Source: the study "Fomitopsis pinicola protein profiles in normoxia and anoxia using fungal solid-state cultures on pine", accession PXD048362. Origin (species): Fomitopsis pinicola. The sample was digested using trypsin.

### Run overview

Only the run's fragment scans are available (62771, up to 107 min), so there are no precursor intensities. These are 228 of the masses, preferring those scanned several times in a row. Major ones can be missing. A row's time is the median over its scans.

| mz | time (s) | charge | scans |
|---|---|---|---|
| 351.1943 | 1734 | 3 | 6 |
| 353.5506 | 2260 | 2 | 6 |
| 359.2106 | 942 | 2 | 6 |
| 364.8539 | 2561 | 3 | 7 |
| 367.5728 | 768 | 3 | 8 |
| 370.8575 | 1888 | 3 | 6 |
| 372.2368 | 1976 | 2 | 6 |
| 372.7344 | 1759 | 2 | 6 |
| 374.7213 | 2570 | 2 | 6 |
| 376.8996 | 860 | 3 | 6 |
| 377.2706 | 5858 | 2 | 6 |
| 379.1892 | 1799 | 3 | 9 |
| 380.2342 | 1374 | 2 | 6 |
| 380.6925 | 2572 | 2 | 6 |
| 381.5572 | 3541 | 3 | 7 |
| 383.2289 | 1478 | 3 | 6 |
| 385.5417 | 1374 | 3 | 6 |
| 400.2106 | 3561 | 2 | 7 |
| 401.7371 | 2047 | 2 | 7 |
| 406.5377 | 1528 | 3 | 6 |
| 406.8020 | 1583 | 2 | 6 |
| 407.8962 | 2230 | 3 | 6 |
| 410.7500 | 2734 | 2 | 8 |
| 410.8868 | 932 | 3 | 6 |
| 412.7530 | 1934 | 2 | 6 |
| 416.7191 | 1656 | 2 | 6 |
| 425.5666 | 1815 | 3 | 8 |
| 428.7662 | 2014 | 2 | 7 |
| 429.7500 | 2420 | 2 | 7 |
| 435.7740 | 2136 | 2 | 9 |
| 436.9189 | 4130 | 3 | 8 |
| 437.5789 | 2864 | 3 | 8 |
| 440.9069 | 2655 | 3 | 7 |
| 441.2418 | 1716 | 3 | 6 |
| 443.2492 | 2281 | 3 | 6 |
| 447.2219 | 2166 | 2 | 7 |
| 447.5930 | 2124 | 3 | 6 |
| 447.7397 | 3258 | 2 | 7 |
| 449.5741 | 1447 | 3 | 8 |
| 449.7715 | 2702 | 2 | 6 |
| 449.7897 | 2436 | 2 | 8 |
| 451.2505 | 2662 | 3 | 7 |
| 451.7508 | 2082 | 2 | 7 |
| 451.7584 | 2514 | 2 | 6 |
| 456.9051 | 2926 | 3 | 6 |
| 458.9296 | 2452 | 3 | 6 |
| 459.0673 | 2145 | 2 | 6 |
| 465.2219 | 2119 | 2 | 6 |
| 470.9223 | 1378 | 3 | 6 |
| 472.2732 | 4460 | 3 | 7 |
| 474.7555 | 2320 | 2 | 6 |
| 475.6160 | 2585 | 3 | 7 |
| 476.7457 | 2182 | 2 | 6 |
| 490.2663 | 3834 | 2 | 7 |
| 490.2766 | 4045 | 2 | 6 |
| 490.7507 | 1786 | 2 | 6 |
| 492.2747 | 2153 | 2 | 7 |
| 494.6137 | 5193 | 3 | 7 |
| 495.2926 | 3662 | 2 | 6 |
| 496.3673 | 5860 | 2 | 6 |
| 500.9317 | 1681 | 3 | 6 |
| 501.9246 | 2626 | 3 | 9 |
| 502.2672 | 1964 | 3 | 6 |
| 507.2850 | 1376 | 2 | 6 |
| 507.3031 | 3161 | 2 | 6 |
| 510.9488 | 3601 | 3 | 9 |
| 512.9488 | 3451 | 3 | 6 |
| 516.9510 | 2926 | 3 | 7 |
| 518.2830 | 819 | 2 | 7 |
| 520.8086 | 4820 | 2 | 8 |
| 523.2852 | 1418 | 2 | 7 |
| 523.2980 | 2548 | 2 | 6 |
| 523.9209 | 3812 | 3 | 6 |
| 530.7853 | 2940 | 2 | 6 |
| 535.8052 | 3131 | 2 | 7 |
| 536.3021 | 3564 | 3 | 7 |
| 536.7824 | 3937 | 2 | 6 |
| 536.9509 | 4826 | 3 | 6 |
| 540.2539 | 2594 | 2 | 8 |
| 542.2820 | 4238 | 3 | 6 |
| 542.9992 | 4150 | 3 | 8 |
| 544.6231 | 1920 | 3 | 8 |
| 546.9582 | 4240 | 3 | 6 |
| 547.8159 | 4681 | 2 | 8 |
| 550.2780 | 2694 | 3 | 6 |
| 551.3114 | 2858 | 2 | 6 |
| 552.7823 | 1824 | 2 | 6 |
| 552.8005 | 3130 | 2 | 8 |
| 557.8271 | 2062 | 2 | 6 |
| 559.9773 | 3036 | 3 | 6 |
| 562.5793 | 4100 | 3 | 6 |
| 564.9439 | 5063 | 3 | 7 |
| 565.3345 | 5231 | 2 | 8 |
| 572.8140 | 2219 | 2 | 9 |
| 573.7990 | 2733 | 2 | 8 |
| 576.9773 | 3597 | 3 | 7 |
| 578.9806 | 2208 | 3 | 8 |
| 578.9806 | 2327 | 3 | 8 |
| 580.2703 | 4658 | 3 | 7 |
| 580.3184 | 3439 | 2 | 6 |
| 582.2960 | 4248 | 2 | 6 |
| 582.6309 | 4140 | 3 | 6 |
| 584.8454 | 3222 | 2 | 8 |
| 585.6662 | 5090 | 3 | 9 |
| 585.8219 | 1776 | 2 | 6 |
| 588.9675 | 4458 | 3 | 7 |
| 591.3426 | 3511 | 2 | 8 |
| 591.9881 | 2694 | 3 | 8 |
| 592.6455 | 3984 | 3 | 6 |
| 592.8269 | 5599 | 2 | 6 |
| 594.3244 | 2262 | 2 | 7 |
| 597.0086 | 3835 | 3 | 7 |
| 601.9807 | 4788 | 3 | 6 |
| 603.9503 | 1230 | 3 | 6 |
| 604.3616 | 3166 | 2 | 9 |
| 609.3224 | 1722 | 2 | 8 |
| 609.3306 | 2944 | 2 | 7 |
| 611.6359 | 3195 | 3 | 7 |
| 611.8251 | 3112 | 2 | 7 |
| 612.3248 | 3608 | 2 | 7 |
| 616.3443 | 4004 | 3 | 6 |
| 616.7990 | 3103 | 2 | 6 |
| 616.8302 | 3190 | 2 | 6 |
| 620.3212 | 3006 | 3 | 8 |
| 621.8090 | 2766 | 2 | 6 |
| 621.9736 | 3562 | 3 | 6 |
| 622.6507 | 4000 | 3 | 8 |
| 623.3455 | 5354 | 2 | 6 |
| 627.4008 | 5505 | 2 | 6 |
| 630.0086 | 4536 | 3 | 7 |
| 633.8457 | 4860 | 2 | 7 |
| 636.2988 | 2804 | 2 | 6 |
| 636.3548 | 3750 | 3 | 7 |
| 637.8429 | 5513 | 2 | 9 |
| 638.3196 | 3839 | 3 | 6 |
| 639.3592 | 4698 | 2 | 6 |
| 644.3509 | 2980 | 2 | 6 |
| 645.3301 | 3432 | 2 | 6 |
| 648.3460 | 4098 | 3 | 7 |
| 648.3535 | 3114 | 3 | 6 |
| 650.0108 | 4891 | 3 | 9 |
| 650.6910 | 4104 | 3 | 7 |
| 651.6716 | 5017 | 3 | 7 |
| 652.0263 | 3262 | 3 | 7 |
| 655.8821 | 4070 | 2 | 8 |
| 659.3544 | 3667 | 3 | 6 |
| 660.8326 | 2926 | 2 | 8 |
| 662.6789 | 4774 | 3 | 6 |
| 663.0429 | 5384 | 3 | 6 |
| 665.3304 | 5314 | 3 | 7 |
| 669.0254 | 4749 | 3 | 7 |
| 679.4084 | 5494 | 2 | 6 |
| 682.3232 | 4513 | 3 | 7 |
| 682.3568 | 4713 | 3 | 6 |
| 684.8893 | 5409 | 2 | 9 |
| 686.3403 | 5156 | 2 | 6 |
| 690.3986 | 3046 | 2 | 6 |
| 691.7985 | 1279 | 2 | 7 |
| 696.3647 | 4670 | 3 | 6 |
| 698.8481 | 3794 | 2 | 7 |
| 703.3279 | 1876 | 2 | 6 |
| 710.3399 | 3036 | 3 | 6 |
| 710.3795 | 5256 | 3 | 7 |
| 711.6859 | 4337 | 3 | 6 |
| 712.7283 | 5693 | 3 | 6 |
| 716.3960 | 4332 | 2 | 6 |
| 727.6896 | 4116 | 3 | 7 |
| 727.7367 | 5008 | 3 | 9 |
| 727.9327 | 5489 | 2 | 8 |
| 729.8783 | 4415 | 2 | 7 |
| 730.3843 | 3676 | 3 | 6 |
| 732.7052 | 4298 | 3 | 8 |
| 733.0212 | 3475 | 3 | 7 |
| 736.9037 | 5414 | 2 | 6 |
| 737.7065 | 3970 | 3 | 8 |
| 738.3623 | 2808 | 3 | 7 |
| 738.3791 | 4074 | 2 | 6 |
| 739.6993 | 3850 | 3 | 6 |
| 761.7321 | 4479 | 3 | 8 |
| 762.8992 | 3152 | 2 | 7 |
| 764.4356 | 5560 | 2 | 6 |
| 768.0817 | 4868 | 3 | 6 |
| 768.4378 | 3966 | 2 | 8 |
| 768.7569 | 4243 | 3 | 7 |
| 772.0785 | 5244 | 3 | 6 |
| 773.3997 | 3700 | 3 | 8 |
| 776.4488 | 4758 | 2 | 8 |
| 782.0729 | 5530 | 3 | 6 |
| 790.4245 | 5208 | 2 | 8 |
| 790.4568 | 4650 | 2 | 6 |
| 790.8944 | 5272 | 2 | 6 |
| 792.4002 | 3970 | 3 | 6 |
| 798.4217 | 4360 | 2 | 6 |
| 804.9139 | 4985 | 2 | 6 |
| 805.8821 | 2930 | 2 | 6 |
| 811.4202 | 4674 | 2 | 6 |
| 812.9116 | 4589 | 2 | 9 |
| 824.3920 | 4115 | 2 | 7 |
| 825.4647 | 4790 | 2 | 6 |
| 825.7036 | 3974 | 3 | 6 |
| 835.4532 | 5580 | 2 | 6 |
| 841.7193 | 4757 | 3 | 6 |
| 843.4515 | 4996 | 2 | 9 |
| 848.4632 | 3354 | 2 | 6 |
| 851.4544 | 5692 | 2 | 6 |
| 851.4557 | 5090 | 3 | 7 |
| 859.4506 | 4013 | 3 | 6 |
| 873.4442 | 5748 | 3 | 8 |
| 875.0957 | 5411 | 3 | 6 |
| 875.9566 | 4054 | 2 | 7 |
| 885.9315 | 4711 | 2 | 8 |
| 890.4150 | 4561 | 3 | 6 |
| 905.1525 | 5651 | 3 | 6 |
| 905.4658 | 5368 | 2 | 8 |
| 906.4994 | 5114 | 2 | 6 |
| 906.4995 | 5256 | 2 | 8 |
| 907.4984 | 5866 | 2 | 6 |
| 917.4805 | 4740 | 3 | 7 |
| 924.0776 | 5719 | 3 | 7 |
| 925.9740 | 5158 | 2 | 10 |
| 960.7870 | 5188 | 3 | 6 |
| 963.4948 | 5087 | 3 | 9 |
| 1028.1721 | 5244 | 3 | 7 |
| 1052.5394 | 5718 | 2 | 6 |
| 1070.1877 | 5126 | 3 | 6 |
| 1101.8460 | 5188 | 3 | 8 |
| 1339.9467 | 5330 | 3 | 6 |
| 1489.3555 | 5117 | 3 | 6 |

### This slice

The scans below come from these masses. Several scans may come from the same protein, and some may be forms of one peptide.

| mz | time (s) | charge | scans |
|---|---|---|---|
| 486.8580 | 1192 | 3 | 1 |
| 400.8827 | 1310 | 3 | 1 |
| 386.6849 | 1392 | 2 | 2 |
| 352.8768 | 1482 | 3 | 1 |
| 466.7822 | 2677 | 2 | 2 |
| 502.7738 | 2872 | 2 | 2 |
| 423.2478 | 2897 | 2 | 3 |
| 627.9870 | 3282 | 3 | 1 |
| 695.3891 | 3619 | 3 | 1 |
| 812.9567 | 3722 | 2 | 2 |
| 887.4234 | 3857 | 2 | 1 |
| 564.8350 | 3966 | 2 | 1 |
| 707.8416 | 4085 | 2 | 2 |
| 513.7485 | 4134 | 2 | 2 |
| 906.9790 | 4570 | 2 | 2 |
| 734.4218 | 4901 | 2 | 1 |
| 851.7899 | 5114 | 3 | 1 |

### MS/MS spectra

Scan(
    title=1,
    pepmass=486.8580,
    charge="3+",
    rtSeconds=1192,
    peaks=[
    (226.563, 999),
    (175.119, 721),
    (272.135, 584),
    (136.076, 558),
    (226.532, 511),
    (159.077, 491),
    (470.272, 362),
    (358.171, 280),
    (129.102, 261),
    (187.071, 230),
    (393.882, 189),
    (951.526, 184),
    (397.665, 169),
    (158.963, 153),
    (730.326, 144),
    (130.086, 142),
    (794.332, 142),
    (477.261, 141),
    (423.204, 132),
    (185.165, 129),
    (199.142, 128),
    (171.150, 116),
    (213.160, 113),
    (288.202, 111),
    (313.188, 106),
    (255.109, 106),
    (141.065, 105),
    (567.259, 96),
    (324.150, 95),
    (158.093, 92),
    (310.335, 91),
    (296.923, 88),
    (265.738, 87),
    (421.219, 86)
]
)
Fragment assignments: y1 175.12; y6 794.33; y6++ 397.67; b2 187.07; y1-NH3 158.09; y5-CH4SO 567.26; y6-CH4SO 730.33; a2 159.08; imm(Y) 136.08
Possible sequences:
#1 DAEDAYYDM(+15.99)HGR	highly likely
Source protein: RRM domain-containing protein (FOMPIDRAFT_1024438, S8E249, Fomitopsis schrenkii)

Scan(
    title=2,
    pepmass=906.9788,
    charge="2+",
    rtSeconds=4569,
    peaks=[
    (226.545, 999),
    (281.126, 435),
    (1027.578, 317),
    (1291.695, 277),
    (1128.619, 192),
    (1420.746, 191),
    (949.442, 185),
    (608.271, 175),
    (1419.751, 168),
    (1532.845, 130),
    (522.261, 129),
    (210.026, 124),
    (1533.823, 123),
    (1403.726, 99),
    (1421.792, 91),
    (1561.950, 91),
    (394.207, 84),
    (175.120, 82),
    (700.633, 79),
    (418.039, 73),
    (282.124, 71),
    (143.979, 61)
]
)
Fragment assignments: y1 175.12; y9 1027.58; y10 1128.62; y11 1291.70; y12 1419.75; y13 1532.85; b2 281.13; b3 394.21; b4 522.26; y12 iso1 1420.75
Possible sequences:
#1 (+42.01)-THLQYTPVEEIATIR	highly likely
Source protein: Aldehyde dehydrogenase (FOMPIDRAFT_62497, S8DP25, Fomitopsis schrenkii)

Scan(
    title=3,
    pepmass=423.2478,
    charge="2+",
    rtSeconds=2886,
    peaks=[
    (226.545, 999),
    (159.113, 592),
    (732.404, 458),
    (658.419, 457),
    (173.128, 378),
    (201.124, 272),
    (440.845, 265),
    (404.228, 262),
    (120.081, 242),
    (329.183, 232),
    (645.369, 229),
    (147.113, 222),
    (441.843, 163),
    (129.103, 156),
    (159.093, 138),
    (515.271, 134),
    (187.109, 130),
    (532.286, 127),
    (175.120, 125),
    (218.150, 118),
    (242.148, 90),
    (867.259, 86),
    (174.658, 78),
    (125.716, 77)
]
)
Fragment assignments: y1 147.11; y2 218.15; y3 404.23; y4 532.29; y5 645.37; y6 732.40; b2 201.12; y1-H2O 129.10; a2 173.13; internal-SIQ 329.18; imm(W) 159.09
Possible sequences:
#1 LSIQWAK	almost certain
Source protein: RRM domain-containing protein (FOMPIDRAFT_1024438, S8E249, Fomitopsis schrenkii)

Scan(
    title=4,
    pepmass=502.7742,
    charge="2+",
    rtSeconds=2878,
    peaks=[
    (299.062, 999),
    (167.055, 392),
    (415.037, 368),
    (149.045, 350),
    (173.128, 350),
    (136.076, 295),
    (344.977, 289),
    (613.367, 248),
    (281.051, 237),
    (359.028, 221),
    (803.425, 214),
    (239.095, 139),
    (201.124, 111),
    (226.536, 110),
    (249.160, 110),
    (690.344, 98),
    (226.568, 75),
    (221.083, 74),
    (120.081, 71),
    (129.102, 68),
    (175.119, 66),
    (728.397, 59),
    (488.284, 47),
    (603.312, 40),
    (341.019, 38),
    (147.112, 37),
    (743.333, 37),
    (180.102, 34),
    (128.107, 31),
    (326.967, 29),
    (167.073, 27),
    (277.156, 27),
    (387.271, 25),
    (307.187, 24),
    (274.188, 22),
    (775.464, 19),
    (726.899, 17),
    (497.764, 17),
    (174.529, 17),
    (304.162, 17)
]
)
Fragment assignments: y1 175.12; y2 274.19; y3 387.27; y5 613.37; y5++ 307.19; y6 728.40; b2 277.16; a2 249.16; imm(Y) 136.08
Possible sequences:
#1 YLDPELVR	almost certain
Source protein: Aldehyde dehydrogenase (FOMPIDRAFT_62497, S8DP25, Fomitopsis schrenkii)
Probable co-eluting peptide: TVLSDLAER (2+, m/z 502.27): b2 201.12; y2 304.16; y4 488.28; y5 603.31; y6 690.34; y7 803.43

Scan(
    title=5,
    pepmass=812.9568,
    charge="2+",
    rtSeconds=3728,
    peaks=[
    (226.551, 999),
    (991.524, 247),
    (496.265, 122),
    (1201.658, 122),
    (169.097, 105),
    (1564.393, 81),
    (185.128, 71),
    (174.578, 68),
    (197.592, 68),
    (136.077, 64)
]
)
Fragment assignments: y10 991.52; y10++ 496.27; y12 1201.66; b2 185.13
Possible sequences:
#1 ALAPAPLPGTTFAAQAK	about even
Source protein: Acyltransferase ChoActase/COT/CPT (DAEQUDRAFT_673400, A0A165NT76, Daedalea quercina), if the peptide is right

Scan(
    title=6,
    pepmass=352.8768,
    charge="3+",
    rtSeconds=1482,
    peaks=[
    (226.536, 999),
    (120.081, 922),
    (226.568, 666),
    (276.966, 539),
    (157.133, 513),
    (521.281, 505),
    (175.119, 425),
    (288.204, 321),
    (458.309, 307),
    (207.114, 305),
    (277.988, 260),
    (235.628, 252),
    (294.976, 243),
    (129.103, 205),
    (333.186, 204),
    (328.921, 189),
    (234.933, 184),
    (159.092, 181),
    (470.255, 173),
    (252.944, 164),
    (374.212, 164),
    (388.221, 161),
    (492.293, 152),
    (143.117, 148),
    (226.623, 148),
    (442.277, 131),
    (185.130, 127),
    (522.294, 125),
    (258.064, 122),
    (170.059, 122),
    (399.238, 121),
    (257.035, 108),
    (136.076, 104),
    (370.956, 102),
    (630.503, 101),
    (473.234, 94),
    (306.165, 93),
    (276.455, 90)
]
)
Fragment assignments: no ion series assigned
Possible sequences: no peptide assigned

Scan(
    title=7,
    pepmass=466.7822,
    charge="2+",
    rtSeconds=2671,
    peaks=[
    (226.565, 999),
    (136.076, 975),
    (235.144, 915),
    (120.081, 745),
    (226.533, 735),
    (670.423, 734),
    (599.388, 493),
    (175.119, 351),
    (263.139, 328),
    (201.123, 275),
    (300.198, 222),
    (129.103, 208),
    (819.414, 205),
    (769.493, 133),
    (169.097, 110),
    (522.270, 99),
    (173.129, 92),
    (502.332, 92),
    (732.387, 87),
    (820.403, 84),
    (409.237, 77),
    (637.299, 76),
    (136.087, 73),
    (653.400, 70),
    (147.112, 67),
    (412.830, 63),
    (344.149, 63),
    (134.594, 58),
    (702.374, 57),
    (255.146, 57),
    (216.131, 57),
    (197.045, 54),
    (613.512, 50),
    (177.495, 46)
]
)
Fragment assignments: y1 175.12; y4 502.33; y5 599.39; y5++ 300.20; y6 670.42; y7 769.49; b2 263.14; y6-NH3 653.40; a2 235.14; internal-AP 169.10; imm(Y) 136.08
Possible sequences:
#1 YVAPTLIR	almost certain
Source protein: Aldehyde dehydrogenase (FOMPIDRAFT_62497, S8DP25, Fomitopsis schrenkii)

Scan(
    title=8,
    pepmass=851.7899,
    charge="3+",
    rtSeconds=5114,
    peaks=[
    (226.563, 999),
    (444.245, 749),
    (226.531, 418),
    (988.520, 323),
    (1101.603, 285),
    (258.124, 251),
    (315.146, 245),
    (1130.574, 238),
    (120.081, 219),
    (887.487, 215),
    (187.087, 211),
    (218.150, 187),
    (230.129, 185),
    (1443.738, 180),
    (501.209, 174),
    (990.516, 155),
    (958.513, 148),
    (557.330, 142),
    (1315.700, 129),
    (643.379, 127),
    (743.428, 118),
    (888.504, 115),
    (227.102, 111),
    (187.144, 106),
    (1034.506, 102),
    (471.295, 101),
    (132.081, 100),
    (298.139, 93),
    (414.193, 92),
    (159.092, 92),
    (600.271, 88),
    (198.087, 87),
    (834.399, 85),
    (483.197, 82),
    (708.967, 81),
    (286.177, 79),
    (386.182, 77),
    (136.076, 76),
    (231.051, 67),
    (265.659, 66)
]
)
Fragment assignments: no ion series assigned
Possible sequences: unidentified
Seems to contain ions of: AWGADVINMSVLPEAK (2+, m/z 850.94): y2 218.15; b2 258.12; b3 315.15; b4 386.18; y4 444.25; b5 501.21; y5 557.33; y7 743.43; y9 988.52; y10 1101.60; y12 1315.70

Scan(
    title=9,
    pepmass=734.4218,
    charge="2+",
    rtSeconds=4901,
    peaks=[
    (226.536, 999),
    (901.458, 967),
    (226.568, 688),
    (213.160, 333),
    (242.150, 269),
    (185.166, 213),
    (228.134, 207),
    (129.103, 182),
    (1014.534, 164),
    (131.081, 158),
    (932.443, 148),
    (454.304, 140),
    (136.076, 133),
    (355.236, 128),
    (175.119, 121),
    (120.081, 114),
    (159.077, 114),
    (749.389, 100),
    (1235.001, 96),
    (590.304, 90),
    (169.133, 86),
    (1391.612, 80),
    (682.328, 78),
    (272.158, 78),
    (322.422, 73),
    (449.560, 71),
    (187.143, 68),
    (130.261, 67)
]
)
Fragment assignments: y1 175.12; y5 590.30; y8 901.46; y9 1014.53; b2 213.16; b4 454.30; a2 185.17; internal-LLQ 355.24
Possible sequences:
#1 VLLQIPVDVQMGR	highly likely
Source protein: P-loop containing nucleoside triphosphate hydrolase protein (FOMPIDRAFT_1157451, S8EGU3, Fomitopsis schrenkii)

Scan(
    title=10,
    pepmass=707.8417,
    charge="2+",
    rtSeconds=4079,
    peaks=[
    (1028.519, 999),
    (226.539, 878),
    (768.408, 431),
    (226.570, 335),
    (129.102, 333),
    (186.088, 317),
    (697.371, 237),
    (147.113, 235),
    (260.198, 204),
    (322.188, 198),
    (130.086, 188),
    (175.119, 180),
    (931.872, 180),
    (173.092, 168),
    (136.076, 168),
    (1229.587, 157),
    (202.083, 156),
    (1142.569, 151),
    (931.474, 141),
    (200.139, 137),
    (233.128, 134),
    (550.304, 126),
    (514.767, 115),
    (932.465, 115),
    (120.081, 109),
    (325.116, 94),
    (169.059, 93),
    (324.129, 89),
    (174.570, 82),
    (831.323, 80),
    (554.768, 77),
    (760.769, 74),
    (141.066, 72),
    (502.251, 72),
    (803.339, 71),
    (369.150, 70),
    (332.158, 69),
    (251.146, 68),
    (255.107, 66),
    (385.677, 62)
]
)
Fragment assignments: y1 175.12; y2 322.19; y4 550.30; y5 697.37; y6 768.41; y7 931.47; y8 1028.52; y8++ 514.77; y9 1142.57; y10 1229.59; b2 186.09; b2-NH3 169.06; b3-H2O 255.11; b4-H2O 369.15; internal-NS 202.08; imm(F) 120.08; imm(Y) 136.08
Possible sequences:
#1 ANSNPYAFVEFR	almost certain
Source protein: RRM domain-containing protein (FOMPIDRAFT_1024438, S8E249, Fomitopsis schrenkii)

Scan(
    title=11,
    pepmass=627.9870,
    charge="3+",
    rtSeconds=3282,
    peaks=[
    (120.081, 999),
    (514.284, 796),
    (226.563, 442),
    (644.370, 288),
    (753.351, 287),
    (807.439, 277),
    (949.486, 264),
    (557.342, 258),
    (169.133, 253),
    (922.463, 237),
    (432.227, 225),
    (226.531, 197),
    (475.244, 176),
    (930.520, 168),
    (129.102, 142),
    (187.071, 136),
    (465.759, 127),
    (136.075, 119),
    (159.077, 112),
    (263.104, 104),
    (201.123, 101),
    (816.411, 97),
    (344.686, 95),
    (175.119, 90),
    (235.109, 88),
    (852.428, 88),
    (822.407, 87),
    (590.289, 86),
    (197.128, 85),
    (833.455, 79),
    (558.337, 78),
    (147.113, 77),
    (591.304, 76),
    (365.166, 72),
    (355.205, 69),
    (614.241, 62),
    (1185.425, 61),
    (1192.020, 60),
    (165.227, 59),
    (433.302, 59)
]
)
Fragment assignments: y1 175.12; y5 591.30; y6++ 344.69; y8 816.41; b2 159.08; b9 822.41; imm(F) 120.08
Possible sequences:
#1 ASVLAAHGDPFAGPSTLDR	highly likely
Source protein: Ras GTPase-activating protein (FOMPIDRAFT_1035283, S8EHF4, Fomitopsis schrenkii)
Probable co-eluting peptide: ADFDYSPATLR (2+, m/z 628.30): b2 187.07; y5 557.34; y6 644.37; y7 807.44; y8 922.46

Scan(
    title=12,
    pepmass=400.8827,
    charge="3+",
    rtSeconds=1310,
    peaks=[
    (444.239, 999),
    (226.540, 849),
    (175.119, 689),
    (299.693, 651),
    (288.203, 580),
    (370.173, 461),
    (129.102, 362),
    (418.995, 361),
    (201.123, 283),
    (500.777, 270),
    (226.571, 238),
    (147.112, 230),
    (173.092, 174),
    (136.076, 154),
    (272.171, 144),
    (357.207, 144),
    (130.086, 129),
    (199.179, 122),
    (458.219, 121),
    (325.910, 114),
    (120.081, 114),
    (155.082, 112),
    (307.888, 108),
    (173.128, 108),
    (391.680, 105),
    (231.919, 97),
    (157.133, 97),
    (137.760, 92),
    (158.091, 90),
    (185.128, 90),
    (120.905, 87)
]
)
Fragment assignments: y1 175.12; y2 272.17; y5++ 299.69; y6++ 357.21; y8++ 444.24; y9++ 500.78; y1-NH3 158.09; a2 173.09
Possible sequences:
#1 EALSSDLGRPR	highly likely
Source protein: Aldehyde dehydrogenase (FOMPIDRAFT_62497, S8DP25, Fomitopsis schrenkii)

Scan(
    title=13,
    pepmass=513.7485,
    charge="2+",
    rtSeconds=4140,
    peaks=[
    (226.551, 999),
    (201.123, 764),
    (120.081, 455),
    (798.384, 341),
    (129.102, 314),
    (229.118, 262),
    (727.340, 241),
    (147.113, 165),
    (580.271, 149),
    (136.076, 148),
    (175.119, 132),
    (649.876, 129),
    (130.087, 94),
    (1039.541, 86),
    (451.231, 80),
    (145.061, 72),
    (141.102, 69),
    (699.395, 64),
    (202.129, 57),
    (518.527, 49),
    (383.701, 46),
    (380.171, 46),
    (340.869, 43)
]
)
Fragment assignments: y1 175.12; y3 451.23; y4 580.27; y5 727.34; y6 798.38; b2 229.12; a2 201.12; imm(F) 120.08; a2 iso1 202.13
Possible sequences:
#1 DLAFEFER	almost certain
Source protein: RRM domain-containing protein (FOMPIDRAFT_1024438, S8E249, Fomitopsis schrenkii)

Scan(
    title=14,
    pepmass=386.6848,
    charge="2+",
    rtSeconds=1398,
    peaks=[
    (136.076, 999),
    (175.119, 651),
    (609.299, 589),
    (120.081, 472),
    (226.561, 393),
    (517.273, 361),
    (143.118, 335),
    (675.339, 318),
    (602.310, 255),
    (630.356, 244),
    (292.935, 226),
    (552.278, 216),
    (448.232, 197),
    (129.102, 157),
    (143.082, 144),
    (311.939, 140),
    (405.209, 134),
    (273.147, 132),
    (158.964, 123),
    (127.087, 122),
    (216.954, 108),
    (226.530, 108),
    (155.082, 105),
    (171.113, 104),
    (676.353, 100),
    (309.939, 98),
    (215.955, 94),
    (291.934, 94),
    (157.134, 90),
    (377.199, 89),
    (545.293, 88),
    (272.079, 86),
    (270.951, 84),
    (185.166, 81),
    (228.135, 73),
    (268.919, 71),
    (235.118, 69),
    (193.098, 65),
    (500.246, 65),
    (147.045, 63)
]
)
Fragment assignments: no ion series assigned
Possible sequences: not identified

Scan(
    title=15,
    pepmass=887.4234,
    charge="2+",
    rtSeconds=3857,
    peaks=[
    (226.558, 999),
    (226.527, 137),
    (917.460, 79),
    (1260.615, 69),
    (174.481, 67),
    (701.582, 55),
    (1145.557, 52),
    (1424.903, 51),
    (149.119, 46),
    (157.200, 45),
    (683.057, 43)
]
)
Fragment assignments: y8 917.46; y10 1145.56; y11 1260.62
Possible sequences:
#1 GVIDEDDLNLETDPTK	about even
Source protein: Ras GTPase-activating protein (FOMPIDRAFT_1035283, S8EHF4, Fomitopsis schrenkii), if the peptide is right

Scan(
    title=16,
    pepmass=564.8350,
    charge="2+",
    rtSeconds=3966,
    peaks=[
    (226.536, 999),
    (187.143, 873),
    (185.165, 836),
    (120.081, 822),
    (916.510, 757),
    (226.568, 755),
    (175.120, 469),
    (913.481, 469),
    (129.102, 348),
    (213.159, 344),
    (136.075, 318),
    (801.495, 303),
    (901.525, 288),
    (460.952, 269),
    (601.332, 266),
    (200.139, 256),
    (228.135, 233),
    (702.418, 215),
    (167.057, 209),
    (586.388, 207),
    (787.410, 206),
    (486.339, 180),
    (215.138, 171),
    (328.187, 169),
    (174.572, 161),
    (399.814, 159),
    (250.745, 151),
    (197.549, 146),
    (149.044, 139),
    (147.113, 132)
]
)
Fragment assignments: y1 175.12; y4 486.34; y6 702.42; y7 801.50; y8 916.51; b2 213.16; b3 328.19; a2 185.17
Possible sequences:
#1 LVDVTDVIVR	almost certain
Source protein: Ras GTPase-activating protein (FOMPIDRAFT_1035283, S8EHF4, Fomitopsis schrenkii)

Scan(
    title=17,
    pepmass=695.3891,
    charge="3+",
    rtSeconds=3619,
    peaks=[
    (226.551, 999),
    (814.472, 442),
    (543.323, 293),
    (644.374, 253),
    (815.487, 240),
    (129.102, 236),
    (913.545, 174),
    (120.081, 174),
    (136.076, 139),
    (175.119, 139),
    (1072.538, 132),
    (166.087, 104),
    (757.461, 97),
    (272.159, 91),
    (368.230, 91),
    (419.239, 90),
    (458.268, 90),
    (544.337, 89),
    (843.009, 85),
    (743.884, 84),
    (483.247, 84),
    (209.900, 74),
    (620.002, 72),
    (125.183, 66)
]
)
Fragment assignments: y1 175.12; y5 543.32; y6 644.37; y7 757.46; y8 814.47; y9 913.55; b10 1072.54; y3-NH3 368.23; internal-TAV 272.16; imm(Y) 136.08
Possible sequences:
#1 YLTHQLGSTAVVGITGTPLR	highly likely
Source protein: P-loop containing nucleoside triphosphate hydrolase protein (FOMPIDRAFT_1157451, S8EGU3, Fomitopsis schrenkii)

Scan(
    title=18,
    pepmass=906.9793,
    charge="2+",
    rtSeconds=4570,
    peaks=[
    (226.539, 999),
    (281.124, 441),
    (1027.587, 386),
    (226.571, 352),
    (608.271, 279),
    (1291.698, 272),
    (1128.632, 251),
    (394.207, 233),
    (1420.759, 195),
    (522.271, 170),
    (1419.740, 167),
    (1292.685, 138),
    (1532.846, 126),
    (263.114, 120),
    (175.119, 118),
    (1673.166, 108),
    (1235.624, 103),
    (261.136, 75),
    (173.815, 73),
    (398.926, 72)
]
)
The same precursor as scan 2 and at about the same time. Shared peaks include that scan's b3, b4, y1, y9, y10, y11, y12 and y13.
Fragment assignments: y1 175.12; y9 1027.59; y10 1128.63; y11 1291.70; y12 1419.74; y13 1532.85; b2 281.12; b3 394.21; b4 522.27; b2-H2O 263.11
Possible sequences:
#1 (+42.01)-THLQYTPVEEIATIR	highly likely
Source protein: Aldehyde dehydrogenase (FOMPIDRAFT_62497, S8DP25, Fomitopsis schrenkii)

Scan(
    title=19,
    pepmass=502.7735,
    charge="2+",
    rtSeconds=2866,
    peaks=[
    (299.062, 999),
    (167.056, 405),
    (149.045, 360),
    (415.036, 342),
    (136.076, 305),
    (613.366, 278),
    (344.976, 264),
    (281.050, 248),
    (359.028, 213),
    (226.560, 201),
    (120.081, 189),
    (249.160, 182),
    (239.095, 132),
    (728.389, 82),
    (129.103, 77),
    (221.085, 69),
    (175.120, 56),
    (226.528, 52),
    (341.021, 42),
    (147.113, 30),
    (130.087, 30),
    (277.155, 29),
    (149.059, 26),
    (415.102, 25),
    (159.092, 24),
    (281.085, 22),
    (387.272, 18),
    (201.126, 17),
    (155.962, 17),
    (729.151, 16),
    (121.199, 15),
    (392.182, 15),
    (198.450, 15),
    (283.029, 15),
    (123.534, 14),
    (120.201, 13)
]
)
The same precursor as scan 4 and at about the same time. Shared peaks include that scan's b2, y1, y3, y5 and y6.
Fragment assignments: y1 175.12; y3 387.27; y5 613.37; y6 728.39; b2 277.16; b3 392.18; a2 249.16; imm(Y) 136.08
Possible sequences:
#1 YLDPELVR	highly likely
Source protein: Aldehyde dehydrogenase (FOMPIDRAFT_62497, S8DP25, Fomitopsis schrenkii)

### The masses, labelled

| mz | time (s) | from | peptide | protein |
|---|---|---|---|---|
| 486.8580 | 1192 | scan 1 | DAEDAYYDM(+15.99)HGR | RRM domain-containing protein (S8E249) |
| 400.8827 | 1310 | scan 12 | EALSSDLGRPR | Aldehyde dehydrogenase (S8DP25) |
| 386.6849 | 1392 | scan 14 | unknown | - |
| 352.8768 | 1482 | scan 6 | unknown | - |
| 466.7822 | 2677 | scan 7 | YVAPTLIR | Aldehyde dehydrogenase (S8DP25) |
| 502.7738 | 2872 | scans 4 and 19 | YLDPELVR | Aldehyde dehydrogenase (S8DP25) |
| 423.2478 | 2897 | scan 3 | LSIQWAK | RRM domain-containing protein (S8E249) |
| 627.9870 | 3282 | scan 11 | ASVLAAHGDPFAGPSTLDR | Ras GTPase-activating protein (S8EHF4) |
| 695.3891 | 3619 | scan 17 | YLTHQLGSTAVVGITGTPLR | P-loop containing nucleoside triphosphate hydrolase protein (S8EGU3) |
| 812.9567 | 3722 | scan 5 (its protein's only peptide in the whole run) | ALAPAPLPGTTFAAQAK (uncertain) | Acyltransferase ChoActase/COT/CPT (A0A165NT76), if the peptide is right (rests on one peptide) |
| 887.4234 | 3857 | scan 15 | GVIDEDDLNLETDPTK (uncertain) | Ras GTPase-activating protein (S8EHF4), if the peptide is right |
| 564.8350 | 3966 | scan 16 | LVDVTDVIVR | Ras GTPase-activating protein (S8EHF4) |
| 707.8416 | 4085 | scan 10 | ANSNPYAFVEFR | RRM domain-containing protein (S8E249) |
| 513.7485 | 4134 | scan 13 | DLAFEFER | RRM domain-containing protein (S8E249) |
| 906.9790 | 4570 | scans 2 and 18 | (+42.01)-THLQYTPVEEIATIR | Aldehyde dehydrogenase (S8DP25) |
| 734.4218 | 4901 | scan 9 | VLLQIPVDVQMGR | P-loop containing nucleoside triphosphate hydrolase protein (S8EGU3) |
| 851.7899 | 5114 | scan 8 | unknown | - |

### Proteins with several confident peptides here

- Scans 1, 3, 10 and 13: 4 peptides of RRM domain-containing protein (FOMPIDRAFT_1024438, S8E249, Fomitopsis schrenkii). These scans cover residues 18-25, 42-53, 57-68 and 75-81 of its 187 residues.
- Scans 2, 4, 7, 12, 18 and 19: 4 peptides of Aldehyde dehydrogenase (FOMPIDRAFT_62497, S8DP25, Fomitopsis schrenkii). These scans cover residues 2-16, 54-64, 165-172 and 325-332 of its 444 residues.
- Scans 9 and 17: 2 peptides of P-loop containing nucleoside triphosphate hydrolase protein (FOMPIDRAFT_1157451, S8EGU3, Fomitopsis schrenkii). These scans cover residues 606-625 and 881-893 of its 1295 residues.
- Scans 11 and 16: 2 peptides of Ras GTPase-activating protein (FOMPIDRAFT_1035283, S8EHF4, Fomitopsis schrenkii). These scans cover residues 1004-1013 and 1273-1291 of its 1990 residues. Scan 15 may belong here too.